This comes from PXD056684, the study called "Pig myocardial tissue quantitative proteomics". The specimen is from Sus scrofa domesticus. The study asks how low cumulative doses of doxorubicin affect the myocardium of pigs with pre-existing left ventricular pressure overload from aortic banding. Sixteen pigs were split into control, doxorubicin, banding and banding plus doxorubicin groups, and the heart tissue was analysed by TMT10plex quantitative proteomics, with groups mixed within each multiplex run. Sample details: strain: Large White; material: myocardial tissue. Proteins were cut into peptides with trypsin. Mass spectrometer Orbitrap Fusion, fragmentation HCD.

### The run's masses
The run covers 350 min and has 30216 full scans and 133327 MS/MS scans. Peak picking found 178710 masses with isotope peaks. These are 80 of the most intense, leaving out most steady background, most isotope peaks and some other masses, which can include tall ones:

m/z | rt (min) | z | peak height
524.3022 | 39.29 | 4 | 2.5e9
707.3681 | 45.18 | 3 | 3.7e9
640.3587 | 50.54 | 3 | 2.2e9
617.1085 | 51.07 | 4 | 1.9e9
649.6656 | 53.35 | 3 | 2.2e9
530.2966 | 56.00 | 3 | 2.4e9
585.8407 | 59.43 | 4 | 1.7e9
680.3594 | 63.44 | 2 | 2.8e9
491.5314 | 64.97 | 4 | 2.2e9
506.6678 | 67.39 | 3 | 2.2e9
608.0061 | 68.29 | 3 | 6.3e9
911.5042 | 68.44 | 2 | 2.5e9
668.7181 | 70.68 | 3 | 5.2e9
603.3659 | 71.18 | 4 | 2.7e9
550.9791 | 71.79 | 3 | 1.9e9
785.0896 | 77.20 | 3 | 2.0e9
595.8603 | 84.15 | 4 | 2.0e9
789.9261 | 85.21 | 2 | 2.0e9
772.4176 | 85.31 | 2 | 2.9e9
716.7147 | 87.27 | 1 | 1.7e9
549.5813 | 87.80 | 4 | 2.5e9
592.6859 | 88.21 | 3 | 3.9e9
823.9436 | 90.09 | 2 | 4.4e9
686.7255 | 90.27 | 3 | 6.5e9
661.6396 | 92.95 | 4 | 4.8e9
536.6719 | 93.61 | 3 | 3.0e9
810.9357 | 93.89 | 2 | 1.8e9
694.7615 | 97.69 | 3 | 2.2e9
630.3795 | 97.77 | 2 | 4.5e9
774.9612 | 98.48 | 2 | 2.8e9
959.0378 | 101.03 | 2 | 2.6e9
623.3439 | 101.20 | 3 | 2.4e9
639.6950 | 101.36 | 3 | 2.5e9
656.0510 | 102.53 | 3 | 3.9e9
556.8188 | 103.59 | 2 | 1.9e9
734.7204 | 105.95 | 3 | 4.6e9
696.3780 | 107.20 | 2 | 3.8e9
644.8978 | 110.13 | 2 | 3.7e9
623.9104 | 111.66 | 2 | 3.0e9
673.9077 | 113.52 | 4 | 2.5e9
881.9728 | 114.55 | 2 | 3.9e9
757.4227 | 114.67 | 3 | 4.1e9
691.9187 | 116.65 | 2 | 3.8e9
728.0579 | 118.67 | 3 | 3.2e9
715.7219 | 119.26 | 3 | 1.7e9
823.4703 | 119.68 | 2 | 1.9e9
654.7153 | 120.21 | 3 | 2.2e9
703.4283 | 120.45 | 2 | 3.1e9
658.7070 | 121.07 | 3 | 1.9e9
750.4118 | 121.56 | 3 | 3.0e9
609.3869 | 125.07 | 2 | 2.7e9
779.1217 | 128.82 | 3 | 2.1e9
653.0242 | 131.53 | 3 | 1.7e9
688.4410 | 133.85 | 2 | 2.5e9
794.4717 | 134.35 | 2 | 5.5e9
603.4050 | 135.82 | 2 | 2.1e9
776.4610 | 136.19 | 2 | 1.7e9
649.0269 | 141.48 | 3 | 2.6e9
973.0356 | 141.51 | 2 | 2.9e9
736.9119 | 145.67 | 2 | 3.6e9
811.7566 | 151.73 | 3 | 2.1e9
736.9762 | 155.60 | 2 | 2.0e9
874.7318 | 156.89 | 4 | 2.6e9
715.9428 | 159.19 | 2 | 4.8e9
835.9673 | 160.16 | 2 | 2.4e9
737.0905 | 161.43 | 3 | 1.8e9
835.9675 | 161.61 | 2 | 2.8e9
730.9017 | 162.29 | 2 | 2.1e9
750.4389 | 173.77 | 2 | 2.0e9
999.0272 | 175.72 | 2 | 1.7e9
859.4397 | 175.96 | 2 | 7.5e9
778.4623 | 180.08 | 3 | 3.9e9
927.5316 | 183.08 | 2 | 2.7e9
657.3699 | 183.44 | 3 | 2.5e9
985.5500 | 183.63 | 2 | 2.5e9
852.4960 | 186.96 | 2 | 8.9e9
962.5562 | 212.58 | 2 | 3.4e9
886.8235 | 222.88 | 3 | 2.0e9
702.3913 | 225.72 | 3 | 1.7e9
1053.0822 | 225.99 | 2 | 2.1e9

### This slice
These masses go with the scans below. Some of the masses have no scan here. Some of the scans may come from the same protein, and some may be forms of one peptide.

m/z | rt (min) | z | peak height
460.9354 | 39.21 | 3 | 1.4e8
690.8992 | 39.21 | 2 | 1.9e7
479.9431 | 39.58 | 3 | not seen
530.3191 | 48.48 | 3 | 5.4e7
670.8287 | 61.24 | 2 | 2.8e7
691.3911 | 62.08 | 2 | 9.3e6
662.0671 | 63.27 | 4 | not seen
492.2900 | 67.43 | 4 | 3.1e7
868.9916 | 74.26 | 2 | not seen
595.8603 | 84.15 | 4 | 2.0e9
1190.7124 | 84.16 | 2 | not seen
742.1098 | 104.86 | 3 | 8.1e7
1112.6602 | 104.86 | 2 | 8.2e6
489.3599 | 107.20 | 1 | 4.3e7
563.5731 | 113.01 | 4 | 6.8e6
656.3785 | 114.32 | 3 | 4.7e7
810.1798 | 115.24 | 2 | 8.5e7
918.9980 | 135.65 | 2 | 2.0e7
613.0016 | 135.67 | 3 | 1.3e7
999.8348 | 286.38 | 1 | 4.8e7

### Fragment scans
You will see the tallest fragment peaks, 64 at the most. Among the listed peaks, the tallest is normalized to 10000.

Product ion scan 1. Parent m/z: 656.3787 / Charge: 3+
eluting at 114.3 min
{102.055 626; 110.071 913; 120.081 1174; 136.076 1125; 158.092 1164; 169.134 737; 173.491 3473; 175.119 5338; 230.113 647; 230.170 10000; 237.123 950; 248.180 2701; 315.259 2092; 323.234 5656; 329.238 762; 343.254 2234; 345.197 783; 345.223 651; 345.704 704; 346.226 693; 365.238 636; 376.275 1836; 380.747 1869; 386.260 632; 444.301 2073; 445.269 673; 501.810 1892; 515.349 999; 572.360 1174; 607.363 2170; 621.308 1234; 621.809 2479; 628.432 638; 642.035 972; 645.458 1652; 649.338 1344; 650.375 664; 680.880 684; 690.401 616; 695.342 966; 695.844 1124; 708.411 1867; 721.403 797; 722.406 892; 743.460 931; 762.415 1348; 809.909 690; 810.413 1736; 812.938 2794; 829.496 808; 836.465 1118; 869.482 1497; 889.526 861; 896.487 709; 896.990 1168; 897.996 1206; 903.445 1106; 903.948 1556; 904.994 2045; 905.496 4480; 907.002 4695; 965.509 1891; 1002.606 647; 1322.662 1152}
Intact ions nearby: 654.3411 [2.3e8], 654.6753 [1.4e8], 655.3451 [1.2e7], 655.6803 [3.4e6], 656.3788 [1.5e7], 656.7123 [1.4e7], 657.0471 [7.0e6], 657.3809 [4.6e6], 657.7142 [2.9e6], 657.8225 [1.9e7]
Best hit: (tmt)-LTYTQQ(deam)LEDLK(tmt)R [high, 95%]
From: Myosin-7 (MYH7, P79293)
What each peak is: intact tag (230.170); y3++ (323.234); y1 (175.119); y11++ (812.938); b1 (343.254); b3 (607.363); a1 (315.259); b2 (444.301); y6++ (501.810); b6 (965.509); y4++ (380.747); b4 (708.411); y3 (645.458); y10++ (762.415); y1-NH3 (158.092); b9 (1322.662); immonium Y (136.076); b5 (836.465); y2-NH3 (515.349); y4-NH3 (743.460); y5 (889.526); y9++ (680.880); y5++ (445.269); precursor-H2O+++ (650.375); int. TQ (230.113); y6 (1002.606); y3-NH3 (628.432); immonium E (102.055); b4-H2O (690.401)

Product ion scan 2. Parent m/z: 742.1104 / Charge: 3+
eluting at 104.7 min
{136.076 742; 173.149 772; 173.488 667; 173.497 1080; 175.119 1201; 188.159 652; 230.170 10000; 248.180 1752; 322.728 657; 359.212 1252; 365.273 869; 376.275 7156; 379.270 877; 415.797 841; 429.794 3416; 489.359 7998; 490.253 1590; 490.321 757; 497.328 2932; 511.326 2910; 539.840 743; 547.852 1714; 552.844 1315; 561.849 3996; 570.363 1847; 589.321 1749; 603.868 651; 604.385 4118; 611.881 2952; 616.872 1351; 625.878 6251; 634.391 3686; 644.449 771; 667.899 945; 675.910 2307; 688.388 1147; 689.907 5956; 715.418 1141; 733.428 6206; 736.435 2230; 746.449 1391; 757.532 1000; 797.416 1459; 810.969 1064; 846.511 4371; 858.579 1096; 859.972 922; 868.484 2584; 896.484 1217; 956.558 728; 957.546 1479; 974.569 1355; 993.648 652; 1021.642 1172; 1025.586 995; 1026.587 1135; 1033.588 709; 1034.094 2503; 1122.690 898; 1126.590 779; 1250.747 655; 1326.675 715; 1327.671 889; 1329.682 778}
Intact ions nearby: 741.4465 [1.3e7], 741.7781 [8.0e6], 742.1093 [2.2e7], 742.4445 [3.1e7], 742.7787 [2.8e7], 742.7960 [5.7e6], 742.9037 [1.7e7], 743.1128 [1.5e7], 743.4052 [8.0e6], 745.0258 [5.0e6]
Best hit: (tmt)-GK(tmt)LTYTQQLEDLK(tmt) [very high, 99%]
From: Myosin-7 (MYH7, P79293)
What each peak is: intact tag (230.170); y2 (489.359); y1 (376.275); b7++ (625.878); y4 (733.428); b8++ (689.907); y5 (846.511); y3 (604.385); b6++ (561.849); b4++ (429.794); b5++ (511.326); b11++ (868.484); precursor-NH3+++ (736.435); y6-NH3 (957.546); b9++ (746.449); y6 (974.569); b7-H2O++ (616.872); b6-H2O++ (552.844); b5 (1021.642); y4-H2O (715.418); b4 (858.579); b10++ (810.969); b3 (757.532); b11-NH3++ (859.972); b6 (1122.690); b3++ (379.270); b2 (644.449); immonium Y (136.076); y6-H2O (956.558); b2++ (322.728); b7 (1250.747); a5 (993.648)

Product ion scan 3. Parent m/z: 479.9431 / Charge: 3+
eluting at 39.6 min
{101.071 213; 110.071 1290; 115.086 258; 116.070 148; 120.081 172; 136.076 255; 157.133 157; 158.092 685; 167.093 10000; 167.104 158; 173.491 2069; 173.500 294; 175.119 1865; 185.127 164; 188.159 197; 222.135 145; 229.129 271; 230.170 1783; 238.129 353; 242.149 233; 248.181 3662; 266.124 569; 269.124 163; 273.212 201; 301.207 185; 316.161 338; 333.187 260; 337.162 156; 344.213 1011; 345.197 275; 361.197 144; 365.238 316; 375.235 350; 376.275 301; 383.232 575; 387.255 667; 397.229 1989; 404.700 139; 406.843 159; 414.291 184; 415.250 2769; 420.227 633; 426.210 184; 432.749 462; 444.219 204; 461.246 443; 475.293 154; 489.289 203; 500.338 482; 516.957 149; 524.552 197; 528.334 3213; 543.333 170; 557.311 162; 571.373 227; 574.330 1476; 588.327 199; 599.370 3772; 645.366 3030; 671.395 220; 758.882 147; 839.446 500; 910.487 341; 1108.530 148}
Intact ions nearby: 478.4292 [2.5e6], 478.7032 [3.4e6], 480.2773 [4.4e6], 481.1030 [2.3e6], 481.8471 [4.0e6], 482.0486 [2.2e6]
Best hit: (tmt)-NALAH(cam)ALQSAR [high, 90%]
From: Myosin-7 (MYH7, P79293)
What each peak is: b4 (599.370); b3 (528.334); y6 (645.366); b2 (415.250); b5++ (397.229); y1 (175.119); intact tag (230.170); y5 (574.330); immonium H (110.071); b1 (344.213); y1-NH3 (158.092); a2 (387.255); y7++ (420.227); int. AH(cam) (266.124); y7 (839.446); a3 (500.338); b6++ (432.749); y4 (461.246); int. AH(cam)-CO (238.129); y8 (910.487); y3-NH3 (316.161); y2-NH3 (229.129); y3 (333.187); int. LQ (242.149); a4 (571.373); immonium Q (101.071); y4-NH3 (444.219); b7++ (489.289); b9-NH3++ (588.327); int. AL (185.127); int. AL-CO (157.133); int. AH(cam)A (337.162)

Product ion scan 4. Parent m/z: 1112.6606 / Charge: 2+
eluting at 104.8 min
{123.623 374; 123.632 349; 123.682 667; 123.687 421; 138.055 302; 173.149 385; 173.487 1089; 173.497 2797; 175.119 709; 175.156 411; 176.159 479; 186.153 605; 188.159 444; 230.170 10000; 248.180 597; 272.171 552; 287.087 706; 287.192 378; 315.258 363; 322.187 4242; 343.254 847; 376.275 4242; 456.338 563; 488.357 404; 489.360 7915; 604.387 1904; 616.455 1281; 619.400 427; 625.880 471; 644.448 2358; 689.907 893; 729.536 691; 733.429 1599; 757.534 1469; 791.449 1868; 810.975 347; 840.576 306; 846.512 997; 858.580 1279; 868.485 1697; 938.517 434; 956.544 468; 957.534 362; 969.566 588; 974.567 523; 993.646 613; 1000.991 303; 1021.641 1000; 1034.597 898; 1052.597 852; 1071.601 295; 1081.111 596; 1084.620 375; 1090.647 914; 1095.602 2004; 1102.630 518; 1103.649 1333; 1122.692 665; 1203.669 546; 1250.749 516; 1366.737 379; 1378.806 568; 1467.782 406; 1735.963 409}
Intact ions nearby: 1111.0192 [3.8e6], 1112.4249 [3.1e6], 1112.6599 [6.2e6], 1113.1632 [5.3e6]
The same neutral mass as scan 2, at another charge and at about the same time. The peaks in common include that scan's b10++, b11++, y1, y2, y3, y4, y5 and y6.
Best hit: (tmt)-GK(tmt)LTYTQQLEDLK(tmt) [very high, 99%]
From: Myosin-7 (MYH7, P79293)
What each peak is: intact tag (230.170); y2 (489.360); y1 (376.275); b2 (644.448); y3 (604.387); b11++ (868.485); y4 (733.429); b3 (757.534); precursor-H2O++ (1103.649); a2 (616.455); b4 (858.580); b5 (1021.641); y5 (846.512); b8++ (689.907); a3 (729.536); b6 (1122.692); a5 (993.646); y12++ (969.566); b8 (1378.806); y8 (1203.669); y6 (974.567); y7 (1102.630); b7 (1250.749); b7++ (625.880); b11 (1735.963); y10 (1467.782); y9 (1366.737); b1 (287.192); y7-H2O (1084.620); b10++ (810.975); b4-H2O (840.576)

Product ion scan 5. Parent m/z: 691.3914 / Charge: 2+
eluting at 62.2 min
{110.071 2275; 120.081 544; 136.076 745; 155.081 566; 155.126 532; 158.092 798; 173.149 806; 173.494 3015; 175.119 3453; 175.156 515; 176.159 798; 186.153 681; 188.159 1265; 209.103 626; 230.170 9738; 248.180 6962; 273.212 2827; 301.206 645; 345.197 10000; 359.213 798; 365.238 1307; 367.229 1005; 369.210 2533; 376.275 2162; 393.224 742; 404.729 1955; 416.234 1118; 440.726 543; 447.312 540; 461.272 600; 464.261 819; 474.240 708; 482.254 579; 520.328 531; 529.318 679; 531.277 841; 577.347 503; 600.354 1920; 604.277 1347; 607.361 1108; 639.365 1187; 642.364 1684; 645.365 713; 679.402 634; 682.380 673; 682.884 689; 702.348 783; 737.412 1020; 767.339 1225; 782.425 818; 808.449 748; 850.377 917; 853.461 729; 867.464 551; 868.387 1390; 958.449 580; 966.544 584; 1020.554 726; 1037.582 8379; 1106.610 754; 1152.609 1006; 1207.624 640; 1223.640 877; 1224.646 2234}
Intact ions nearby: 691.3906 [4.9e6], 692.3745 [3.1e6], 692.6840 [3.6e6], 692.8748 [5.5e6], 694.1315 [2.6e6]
Relative to scan 3, the neutral mass is about 56.04 Da lighter. The peaks in common include that scan's y1 and y6. Moved by the same mass, divided by the ion's charge: that scan's b5++ to 369.210, b6++ to 404.729, b7++ to 461.272.
Best hit: (tmt)-N(deam)ALAHALQSAR [very high, 99%]
From: Myosin-7 (MYH7, P79293)
What each peak is: b1 (345.197); intact tag (230.170); y10 (1037.582); y1 (175.119); b5++ (369.210); immonium H (110.071); b6++ (404.729); b4 (600.354); b2 (416.234); b5 (737.412); y7 (782.425); y1-NH3 (158.092); b6 (808.449); int. ALAH (393.224); y8 (853.461); y10-NH3 (1020.554); y6 (645.365); precursor-H2O++ isotope (682.884); b3 (529.318); precursor-H2O++ (682.380); int. AH (209.103); b7++ (461.272); y9 (966.544)

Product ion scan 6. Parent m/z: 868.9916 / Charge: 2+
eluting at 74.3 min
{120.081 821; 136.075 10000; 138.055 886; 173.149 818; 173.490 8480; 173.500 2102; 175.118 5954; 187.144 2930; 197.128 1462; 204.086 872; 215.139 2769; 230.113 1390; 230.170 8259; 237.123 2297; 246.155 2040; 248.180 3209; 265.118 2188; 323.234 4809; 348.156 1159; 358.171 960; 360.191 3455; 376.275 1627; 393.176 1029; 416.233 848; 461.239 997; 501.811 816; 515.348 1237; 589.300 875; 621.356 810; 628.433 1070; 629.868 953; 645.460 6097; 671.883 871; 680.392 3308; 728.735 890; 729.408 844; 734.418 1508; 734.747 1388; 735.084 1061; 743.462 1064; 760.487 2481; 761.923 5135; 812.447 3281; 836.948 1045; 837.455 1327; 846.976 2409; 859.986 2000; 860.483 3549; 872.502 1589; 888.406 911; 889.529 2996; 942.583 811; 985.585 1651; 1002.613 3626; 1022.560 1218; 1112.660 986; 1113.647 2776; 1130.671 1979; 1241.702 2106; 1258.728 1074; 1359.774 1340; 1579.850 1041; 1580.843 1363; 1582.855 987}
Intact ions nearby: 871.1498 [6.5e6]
Relative to scan 1, the neutral mass is about 230.15 Da lighter. The peaks in common include scan 1's y1, y3, y5, y6 and y6++.
Best hit: LTYTQQLEDLK(tmt)R [very high, 99%]
From: Myosin-7 (MYH7, P79293)
What each peak is: immonium Y (136.075); intact tag (230.170); y3 (645.460); y1 (175.118); y10++ (761.923); y6 (1002.613); precursor-NH3++ (860.483); b3-H2O (360.191); y9++ (680.392); y11++ (812.447); y5 (889.529); a2 (187.144); y7-NH3 (1113.647); b2 (215.139); y4 (760.487); int. TY-CO (237.123); int. TY (265.118); y8-NH3 (1241.702); precursor-H2O++ (859.986); y7 (1130.671); y6-NH3 (985.585); y5-NH3 (872.502); b2-H2O (197.128); int. TQ (230.113); y9 (1359.774); y2-NH3 (515.348); y8 (1258.728); y3-NH3 (628.433); y4-NH3 (743.462); int. YTQ (393.176); b4-H2O (461.239); y7-H2O (1112.660); int. TQQ (358.171); y8++ (629.868); b5-H2O (589.300); y9-NH3++ (671.883); y6++ (501.811); y8-NH3++ (621.356)

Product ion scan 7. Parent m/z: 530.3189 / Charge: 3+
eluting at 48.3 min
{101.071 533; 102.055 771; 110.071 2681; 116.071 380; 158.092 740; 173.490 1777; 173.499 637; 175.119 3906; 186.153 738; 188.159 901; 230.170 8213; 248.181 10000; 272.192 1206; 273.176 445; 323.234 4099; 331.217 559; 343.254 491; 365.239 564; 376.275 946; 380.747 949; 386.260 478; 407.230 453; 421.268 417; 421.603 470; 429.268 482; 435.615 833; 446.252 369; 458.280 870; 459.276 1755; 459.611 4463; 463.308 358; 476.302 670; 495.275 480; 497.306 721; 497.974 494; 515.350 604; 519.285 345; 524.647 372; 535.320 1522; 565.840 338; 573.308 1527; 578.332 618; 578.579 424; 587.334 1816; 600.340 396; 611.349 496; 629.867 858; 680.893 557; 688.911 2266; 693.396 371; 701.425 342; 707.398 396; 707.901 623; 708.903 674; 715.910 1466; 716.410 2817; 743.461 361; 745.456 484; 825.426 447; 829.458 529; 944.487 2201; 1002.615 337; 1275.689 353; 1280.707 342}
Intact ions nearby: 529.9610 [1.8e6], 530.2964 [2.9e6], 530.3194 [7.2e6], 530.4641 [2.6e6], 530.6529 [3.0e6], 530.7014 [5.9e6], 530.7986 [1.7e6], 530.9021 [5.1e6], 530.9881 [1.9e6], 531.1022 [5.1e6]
Relative to scan 6, the neutral mass is about 148.03 Da lighter. Recurring here: that scan's y1, y6 and y8++.
Best hit: (tmt)-TQQLEDLK(tmt)R [very high, 99%]
From: Myosin-7 (MYH7, P79293)
What each peak is: intact tag (230.170); y3++ (323.234); y1 (175.119); b6 (944.487); b3 (587.334); b2 (459.276); y4++ (380.747); y8++ (629.867); immonium E (102.055); y1-NH3 (158.092); y2-NH3 (515.350); b1 (331.217); immonium Q (101.071); b5 (829.458); precursor-NH3+++ (524.647); y4-NH3 (743.461); y7++ (565.840); y6 (1002.615)

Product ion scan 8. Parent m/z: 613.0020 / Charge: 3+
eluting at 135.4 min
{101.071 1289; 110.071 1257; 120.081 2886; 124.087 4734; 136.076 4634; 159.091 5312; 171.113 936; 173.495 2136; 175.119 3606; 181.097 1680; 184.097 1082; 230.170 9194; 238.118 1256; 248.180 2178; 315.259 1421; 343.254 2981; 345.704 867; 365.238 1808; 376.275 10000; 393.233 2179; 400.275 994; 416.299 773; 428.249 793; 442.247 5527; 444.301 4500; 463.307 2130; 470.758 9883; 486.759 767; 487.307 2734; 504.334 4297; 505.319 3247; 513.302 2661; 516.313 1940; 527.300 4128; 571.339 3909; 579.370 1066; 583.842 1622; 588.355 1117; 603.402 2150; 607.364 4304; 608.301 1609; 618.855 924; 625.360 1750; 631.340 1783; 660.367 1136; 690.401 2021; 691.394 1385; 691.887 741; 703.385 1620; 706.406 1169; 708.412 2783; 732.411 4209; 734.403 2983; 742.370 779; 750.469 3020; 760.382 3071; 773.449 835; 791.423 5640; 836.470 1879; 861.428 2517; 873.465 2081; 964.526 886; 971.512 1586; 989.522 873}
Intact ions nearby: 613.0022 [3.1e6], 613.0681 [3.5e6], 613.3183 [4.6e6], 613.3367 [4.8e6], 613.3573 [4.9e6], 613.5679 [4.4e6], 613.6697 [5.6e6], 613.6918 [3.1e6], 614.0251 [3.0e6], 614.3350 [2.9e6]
Relative to scan 1, this peptide measures about 130.13 Da lighter. The peaks in common include scan 1's b1, b2, b3, b4, b5 and y1.
Best hit: (tmt)-LTYTQQLEDLK(succ)R [high, 85%]
From: Myosin-7 (MYH7, P79293)
What each peak is: intact tag (230.170); immonium Y (136.076); b2 (444.301); b3 (607.364); y1 (175.119); y5 (760.382); b1 (343.254); b4 (708.412); y6 (873.465); b4-H2O (690.401); y3 (516.313); b5 (836.470); y4 (631.340); a1 (315.259); immonium Q (101.071); a3 (579.370); b6 (964.526); y5-H2O (742.370)

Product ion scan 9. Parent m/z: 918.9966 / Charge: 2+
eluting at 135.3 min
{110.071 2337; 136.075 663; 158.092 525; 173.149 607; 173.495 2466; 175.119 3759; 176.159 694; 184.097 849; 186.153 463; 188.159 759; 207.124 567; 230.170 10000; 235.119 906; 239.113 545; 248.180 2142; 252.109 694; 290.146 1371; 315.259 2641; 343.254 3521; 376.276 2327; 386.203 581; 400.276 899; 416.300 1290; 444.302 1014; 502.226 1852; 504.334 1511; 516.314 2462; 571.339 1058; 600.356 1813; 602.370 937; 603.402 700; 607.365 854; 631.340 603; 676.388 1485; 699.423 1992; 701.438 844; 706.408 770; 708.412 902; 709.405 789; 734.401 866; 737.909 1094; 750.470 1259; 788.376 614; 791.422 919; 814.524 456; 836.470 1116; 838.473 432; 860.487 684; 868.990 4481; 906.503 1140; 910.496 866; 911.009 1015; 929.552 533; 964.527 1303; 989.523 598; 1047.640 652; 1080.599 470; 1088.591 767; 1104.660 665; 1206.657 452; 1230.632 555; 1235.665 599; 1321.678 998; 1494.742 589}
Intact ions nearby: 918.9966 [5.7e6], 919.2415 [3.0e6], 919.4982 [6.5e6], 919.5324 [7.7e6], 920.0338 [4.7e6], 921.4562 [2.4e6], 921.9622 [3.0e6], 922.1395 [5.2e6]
Same neutral mass as scan 8, at another charge and at about the same time. The peaks in common include that scan's b2, b3, b4, b5, b6, y1, y3 and y4.
Best hit: (tmt)-LTYTQQLEDLK(succ)R [high, 90%]
From: Myosin-7 (MYH7, P79293)
What each peak is: intact tag (230.170); y1 (175.119); b1 (343.254); a1 (315.259); y3 (516.314); b6 (964.527); b5 (836.470); b2 (444.302); b9 (1321.678); b4 (708.412); b3 (607.365); immonium Y (136.075); y4 (631.340); y11 (1494.742); y2-NH3 (386.203); y9 (1230.632); y1-NH3 (158.092); b8 (1206.657)

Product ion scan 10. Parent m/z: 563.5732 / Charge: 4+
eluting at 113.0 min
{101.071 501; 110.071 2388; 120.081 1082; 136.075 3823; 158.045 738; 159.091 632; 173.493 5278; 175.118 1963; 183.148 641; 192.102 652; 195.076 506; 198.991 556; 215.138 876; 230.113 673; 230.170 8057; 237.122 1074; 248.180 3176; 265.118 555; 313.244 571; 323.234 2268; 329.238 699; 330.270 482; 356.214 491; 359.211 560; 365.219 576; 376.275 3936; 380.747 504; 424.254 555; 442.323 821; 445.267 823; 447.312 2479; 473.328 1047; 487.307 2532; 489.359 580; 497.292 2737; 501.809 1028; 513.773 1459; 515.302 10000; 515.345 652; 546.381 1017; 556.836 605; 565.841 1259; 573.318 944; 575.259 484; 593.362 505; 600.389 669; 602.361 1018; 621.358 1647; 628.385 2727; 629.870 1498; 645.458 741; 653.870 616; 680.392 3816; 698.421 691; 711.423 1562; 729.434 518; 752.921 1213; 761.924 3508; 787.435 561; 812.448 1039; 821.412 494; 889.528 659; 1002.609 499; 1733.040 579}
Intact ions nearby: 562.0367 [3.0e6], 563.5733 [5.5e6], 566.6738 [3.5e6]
Compared with scan 6, this peptide measures about 514.30 Da heavier. Shared peaks include scan 6's y3, y5, y6, y6++, y8++, y9++, y10++ and y11++. Shifted by that mass: scan 6's b2 to 729.434 (b4 here).
Best hit: (tmt)-GK(succ)LTYTQQLEDLK(tmt)R [high, 90%]
From: Myosin-7 (MYH7, P79293)
What each peak is: b2 (515.302); intact tag (230.170); immonium Y (136.075); y9++ (680.392); y10++ (761.924); b2-H2O (497.292); b3 (628.385); a2 (487.307); y3++ (323.234); y1 (175.118); y8-NH3++ (621.358); b4-H2O (711.423); y8++ (629.870); y7++ (565.841); y10-H2O++ (752.921); int. TY-CO (237.122); y11++ (812.448); y6++ (501.809); int. LT (215.138); y5++ (445.267); y3 (645.458); int. TQ (230.113); a3 (600.389); y5 (889.528); y2-NH3 (515.345); y7-H2O++ (556.836); b4++ (365.219); int. TY (265.118); b4 (729.434); y4++ (380.747); immonium Q (101.071); y6 (1002.609); b4-H2O++ (356.214)

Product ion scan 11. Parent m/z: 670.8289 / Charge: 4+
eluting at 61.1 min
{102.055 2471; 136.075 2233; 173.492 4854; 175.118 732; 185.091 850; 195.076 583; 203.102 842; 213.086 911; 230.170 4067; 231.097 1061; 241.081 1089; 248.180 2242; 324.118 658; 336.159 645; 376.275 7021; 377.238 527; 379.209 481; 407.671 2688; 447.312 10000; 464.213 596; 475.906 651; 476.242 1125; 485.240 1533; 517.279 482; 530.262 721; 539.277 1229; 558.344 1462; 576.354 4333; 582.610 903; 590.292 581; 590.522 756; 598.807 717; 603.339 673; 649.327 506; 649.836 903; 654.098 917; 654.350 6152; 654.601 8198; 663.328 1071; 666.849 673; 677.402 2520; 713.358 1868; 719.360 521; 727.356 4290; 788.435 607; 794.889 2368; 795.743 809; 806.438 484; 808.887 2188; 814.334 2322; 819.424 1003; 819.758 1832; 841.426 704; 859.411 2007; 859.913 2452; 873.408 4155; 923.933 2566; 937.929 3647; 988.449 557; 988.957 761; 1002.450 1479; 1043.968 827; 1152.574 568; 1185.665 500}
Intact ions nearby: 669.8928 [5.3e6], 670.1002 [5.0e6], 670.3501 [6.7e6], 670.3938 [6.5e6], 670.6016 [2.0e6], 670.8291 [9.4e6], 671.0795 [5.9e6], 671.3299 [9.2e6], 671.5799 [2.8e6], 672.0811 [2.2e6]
Best hit: (tmt)-H(cam)DC(cam)DLLREQYEEETEAK(tmt) [moderate, 75%]
From: Myosin-7 (MYH7, P79293), if the peptide is right
What each peak is: y2 (447.312); y1 (376.275); y3 (576.354); b9++ (727.356); b11++ (873.408); intact tag (230.170); b12++ (937.929); b4++ (407.671); y4 (677.402); immonium E (102.055); b4 (814.334); immonium Y (136.075); b10++ (808.887); b9+++ (485.240); b13++ (1002.450); y3-H2O (558.344); b2 (539.277); b8++ (663.328); int. ET (231.097); int. ET-H2O (213.086); b11+++ (582.610); int. ET-CO (203.102); b14-H2O++ (1043.968); b7++ (598.807); y5-H2O (788.435); b5++ (464.213); b7-NH3++ (590.292); y5 (806.438)

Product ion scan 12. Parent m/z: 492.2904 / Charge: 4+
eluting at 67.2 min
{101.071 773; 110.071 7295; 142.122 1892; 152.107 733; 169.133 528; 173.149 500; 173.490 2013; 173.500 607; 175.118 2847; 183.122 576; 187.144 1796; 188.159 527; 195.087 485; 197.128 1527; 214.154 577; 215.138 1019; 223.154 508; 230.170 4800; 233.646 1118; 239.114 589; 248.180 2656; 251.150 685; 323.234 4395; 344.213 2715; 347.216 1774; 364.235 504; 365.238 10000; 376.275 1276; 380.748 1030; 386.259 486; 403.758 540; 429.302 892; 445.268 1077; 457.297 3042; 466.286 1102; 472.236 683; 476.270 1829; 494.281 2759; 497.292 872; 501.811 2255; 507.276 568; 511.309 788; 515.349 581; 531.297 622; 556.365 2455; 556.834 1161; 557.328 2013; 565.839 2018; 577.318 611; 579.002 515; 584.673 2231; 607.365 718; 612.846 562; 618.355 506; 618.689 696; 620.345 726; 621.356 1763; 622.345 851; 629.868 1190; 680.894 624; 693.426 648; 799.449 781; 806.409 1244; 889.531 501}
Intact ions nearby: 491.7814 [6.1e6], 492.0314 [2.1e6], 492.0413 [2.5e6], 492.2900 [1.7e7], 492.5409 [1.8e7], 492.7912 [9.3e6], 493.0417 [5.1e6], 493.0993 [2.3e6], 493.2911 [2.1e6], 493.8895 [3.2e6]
Compared with scan 6, the neutral mass is about 229.16 Da heavier. Shared peaks include scan 6's y1, y5, y6++ and y8++.
Best hit: (tmt)-LTYTQQLEDLK(tmt)R [very high, 99%]
From: Myosin-7 (MYH7, P79293)
What each peak is: intact tag (230.170); y3++ (323.234); y1 (175.118); y6++ (501.811); y7++ (565.839); y7-NH3++ (557.328); y8-NH3++ (621.356); y8++ (629.868); y7-H2O++ (556.834); y5++ (445.268); y4++ (380.748); immonium Q (101.071); b3 (607.365); y2-NH3 (515.349); y5 (889.531)
Likely interfering peptide: (tmt)-NLVHIITHGEEK(tmt)D [z=4] - b2 (457.297); b3 (556.365); y3 (620.345); b4 (693.426); y5 (806.409)

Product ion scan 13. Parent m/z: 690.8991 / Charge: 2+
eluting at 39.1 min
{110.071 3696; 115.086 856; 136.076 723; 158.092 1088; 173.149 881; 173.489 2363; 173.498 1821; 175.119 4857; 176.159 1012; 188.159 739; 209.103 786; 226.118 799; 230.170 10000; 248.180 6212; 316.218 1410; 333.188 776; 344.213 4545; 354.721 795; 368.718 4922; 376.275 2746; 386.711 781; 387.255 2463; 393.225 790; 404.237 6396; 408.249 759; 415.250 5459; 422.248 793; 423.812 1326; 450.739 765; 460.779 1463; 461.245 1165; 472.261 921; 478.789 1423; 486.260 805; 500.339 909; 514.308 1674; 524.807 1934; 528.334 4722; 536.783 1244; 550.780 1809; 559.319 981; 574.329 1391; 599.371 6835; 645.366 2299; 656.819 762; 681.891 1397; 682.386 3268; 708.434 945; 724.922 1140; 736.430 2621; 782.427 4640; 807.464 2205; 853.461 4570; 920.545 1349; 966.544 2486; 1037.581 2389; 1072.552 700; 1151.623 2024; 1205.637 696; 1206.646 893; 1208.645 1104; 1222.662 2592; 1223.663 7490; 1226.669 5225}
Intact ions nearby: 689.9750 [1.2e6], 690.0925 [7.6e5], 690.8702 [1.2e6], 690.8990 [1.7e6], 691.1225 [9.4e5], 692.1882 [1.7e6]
Compared with scan 3, the neutral mass is about 57.02 Da lighter. The peaks in common include that scan's b2, b3, b4, y1, y3, y4, y5 and y6. Shifted by that mass, divided by the ion's charge: scan 3's b5++ to 368.718, b6++ to 404.237, b7++ to 460.779, y7 to 782.427, y8 to 853.461.
Best hit: (tmt)-NALAHALQSAR [very high, 99%]
From: Myosin-7 (MYH7, P79293)
What each peak is: intact tag (230.170); b4 (599.371); b6++ (404.237); b2 (415.250); b5++ (368.718); y1 (175.119); b3 (528.334); y7 (782.427); y8 (853.461); b1 (344.213); immonium H (110.071); precursor-NH3++ (682.386); b5 (736.430); y9 (966.544); a2 (387.255); y10 (1037.581); y6 (645.366); b6 (807.464); b8++ (524.807); b7++ (460.779); a1 (316.218); precursor-H2O++ (681.891); y5 (574.329); b7 (920.545); y4 (461.245); y1-NH3 (158.092); b9-H2O++ (559.319); a5 (708.434); a3 (500.339); int. ALAH (393.225); int. AH (209.103); y3 (333.188)

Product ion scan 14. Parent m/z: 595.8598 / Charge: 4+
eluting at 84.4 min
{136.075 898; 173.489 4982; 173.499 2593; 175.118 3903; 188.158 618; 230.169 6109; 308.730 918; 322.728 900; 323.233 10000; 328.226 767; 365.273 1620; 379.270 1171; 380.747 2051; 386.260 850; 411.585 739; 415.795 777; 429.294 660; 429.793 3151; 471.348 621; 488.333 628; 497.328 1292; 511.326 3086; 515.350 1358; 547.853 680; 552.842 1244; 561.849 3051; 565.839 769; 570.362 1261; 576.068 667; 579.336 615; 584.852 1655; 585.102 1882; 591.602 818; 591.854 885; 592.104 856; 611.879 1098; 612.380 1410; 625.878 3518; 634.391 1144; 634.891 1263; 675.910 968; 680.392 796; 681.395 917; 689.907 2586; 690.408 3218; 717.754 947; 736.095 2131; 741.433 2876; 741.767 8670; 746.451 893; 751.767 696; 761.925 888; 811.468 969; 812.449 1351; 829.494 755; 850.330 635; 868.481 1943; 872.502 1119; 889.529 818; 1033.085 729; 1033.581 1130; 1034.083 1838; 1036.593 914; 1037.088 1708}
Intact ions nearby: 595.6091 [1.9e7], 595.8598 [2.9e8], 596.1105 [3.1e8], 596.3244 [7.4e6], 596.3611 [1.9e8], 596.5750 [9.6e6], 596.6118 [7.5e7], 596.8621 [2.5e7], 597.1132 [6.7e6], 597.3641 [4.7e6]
Against scan 10, this peptide measures about 129.15 Da heavier. Recurring here: scan 10's y1, y3++, y4++, y5, y7++, y9++, y10++ and y11++. Moved by the same mass, divided by the ion's charge: scan 10's b4++ to 429.793.
Best hit: (tmt)-GK(tmt)LTYTQQLEDLK(tmt)R [very high, 99%]
From: Myosin-7 (MYH7, P79293)
What each peak is: y3++ (323.233); intact tag (230.169); y1 (175.118); b7++ (625.878); b8++ isotope (690.408); b4++ (429.793); b5++ (511.326); b6++ (561.849); b8++ (689.907); y4++ (380.747); b11++ (868.481); y2-NH3 (515.350); y11++ (812.449); b6-H2O++ (552.842); b3++ (379.270); y5-NH3 (872.502); b8-NH3++ (681.395); b2++ (322.728); immonium Y (136.075); b9++ (746.451); y10++ (761.925); precursor-NH3++++ isotope (591.854); precursor-NH3++++ 2nd isotope (592.104); precursor-NH3++++ (591.602); y5 (889.529); y9++ (680.392); y7++ (565.839); int. K(tmt)L (471.348)

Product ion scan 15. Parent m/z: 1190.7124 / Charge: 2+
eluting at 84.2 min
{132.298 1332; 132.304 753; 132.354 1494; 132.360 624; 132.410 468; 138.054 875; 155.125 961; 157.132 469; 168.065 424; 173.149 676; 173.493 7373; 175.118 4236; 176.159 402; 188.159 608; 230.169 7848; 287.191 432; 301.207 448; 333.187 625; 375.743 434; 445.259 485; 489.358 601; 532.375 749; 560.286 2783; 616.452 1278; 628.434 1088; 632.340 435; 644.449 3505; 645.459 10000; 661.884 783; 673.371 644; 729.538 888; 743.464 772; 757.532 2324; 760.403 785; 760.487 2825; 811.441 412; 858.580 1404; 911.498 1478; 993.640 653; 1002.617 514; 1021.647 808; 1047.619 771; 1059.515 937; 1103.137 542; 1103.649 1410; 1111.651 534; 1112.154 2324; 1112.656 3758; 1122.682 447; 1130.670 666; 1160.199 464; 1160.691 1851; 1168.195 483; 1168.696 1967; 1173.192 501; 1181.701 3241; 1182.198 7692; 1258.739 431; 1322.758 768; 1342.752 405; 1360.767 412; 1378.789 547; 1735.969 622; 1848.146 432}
Compared with scan 10, the neutral mass is about 129.15 Da heavier. Shared peaks include scan 10's y1, y3 and y6. Moved by the same mass: scan 10's b2 to 644.449, b3 to 757.532, b4 to 858.580.
Best hit: (tmt)-GK(tmt)LTYTQQLEDLK(tmt)R [very high, 99%]
From: Myosin-7 (MYH7, P79293)
What each peak is: y3 (645.459); intact tag (230.169); precursor-NH3++ (1182.198); y1 (175.118); y7-H2O (1112.656); b2 (644.449); precursor-H2O++ (1181.701); y4 (760.487); b3 (757.532); b13++ (1103.649); b4 (858.580); a2 (616.452); y3-NH3 (628.434); a3 (729.538); b5 (1021.647); y4-NH3 (743.464); y13++ (1047.619); y2 (532.375); y7 (1130.670); b11 (1735.969); y6 (1002.617); b6 (1122.682); b1 (287.191); y8 (1258.739); y9-NH3 (1342.752)
Likely interfering peptide: (tmt)-AGSDISPSDK(tmt)YGLAVEGTR [z=2] - y3 (333.187); b3 (445.259); b4 (560.286); b5 (673.371); b6 (760.403); b9 (1059.515); y10 (1322.758)

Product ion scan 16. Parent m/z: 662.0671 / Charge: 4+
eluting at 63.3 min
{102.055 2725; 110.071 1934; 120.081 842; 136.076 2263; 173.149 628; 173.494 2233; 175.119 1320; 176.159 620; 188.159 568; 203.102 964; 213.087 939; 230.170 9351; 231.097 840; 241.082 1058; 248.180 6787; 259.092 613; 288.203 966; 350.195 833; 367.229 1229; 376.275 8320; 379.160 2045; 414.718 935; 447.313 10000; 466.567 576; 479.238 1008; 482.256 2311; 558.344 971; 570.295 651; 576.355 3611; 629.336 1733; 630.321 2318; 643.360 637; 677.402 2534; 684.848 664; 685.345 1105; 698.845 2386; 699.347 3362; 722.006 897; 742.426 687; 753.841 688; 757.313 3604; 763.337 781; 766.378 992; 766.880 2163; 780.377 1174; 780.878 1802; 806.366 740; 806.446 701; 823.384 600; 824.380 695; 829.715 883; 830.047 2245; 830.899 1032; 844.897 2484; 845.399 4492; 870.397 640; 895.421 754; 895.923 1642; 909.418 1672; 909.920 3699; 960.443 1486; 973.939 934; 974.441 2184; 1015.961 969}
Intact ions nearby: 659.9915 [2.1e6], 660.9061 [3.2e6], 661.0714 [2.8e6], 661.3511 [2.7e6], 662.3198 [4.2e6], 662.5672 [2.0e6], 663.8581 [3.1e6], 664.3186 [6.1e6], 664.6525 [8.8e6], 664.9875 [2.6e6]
Best hit: (tmt)-HDC(cam)DLLREQYEEETEAK(tmt) + a sodium ion in place of a proton (+21.982 Da) (site open) [high, 90%]
From: Myosin-7 (MYH7, P79293)
What each peak is: y2 (447.313); intact tag (230.170); y1 (376.275); b11++ isotope (845.399); b4 (757.313); b9++ isotope (699.347); immonium E (102.055); b11++ (844.897); b9++ (698.845); y13+++ (630.321); b2 (482.256); immonium Y (136.076); b4++ (379.160); immonium H (110.071); b10++ isotope (780.878); b12++ (909.418); b1 (367.229); b10++ (780.377); int. EE-H2O (241.082); y6++ (479.238); b14-NH3++ (1015.961); int. ET-CO (203.102); int. ET-H2O (213.087); y5++ (414.718); b13++ (973.939); y15+++ (722.006); int. ET (231.097); y4++ (350.195); y10++ (753.841); b7++ (570.295); b5 (870.397); int. EE (259.092); y11-NH3++ (823.384)

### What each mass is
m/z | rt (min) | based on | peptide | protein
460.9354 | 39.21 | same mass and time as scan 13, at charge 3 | (tmt)-NALAHALQSAR | MYH7
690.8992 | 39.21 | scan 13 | (tmt)-NALAHALQSAR | MYH7
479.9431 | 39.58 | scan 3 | (tmt)-NALAH(cam)ALQSAR | MYH7
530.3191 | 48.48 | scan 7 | (tmt)-TQQLEDLK(tmt)R | MYH7
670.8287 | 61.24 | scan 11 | (tmt)-H(cam)DC(cam)DLLREQYEEETEAK(tmt) (uncertain) | MYH7, if the peptide is right
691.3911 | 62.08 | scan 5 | (tmt)-N(deam)ALAHALQSAR | MYH7
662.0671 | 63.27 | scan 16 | (tmt)-HDC(cam)DLLREQYEEETEAK(tmt) plus a sodium ion in place of a proton (+21.982 Da), site not determined | MYH7
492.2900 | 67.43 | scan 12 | (tmt)-LTYTQQLEDLK(tmt)R | MYH7
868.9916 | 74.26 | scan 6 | LTYTQQLEDLK(tmt)R | MYH7
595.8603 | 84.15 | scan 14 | (tmt)-GK(tmt)LTYTQQLEDLK(tmt)R | MYH7
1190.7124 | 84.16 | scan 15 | (tmt)-GK(tmt)LTYTQQLEDLK(tmt)R | MYH7
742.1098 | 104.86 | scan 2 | (tmt)-GK(tmt)LTYTQQLEDLK(tmt) | MYH7
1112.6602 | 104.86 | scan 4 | (tmt)-GK(tmt)LTYTQQLEDLK(tmt) | MYH7
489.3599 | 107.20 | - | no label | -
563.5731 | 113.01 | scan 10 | (tmt)-GK(succ)LTYTQQLEDLK(tmt)R | MYH7
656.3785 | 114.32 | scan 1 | (tmt)-LTYTQQ(deam)LEDLK(tmt)R | MYH7
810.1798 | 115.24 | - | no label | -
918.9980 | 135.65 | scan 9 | (tmt)-LTYTQQLEDLK(succ)R | MYH7
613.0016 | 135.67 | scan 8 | (tmt)-LTYTQQLEDLK(succ)R | MYH7
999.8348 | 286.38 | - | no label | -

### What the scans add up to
- Scans 1, 2, 3, 4, 5, 6, 7, 8, 9, 10, 12, 13, 14, 15 and 16: 6 peptides of Myosin-7 (MYH7, P79293). These scans cover residues 1304-1317 and 1327-1354 of its 1935 residues. Scan 11 may belong here too.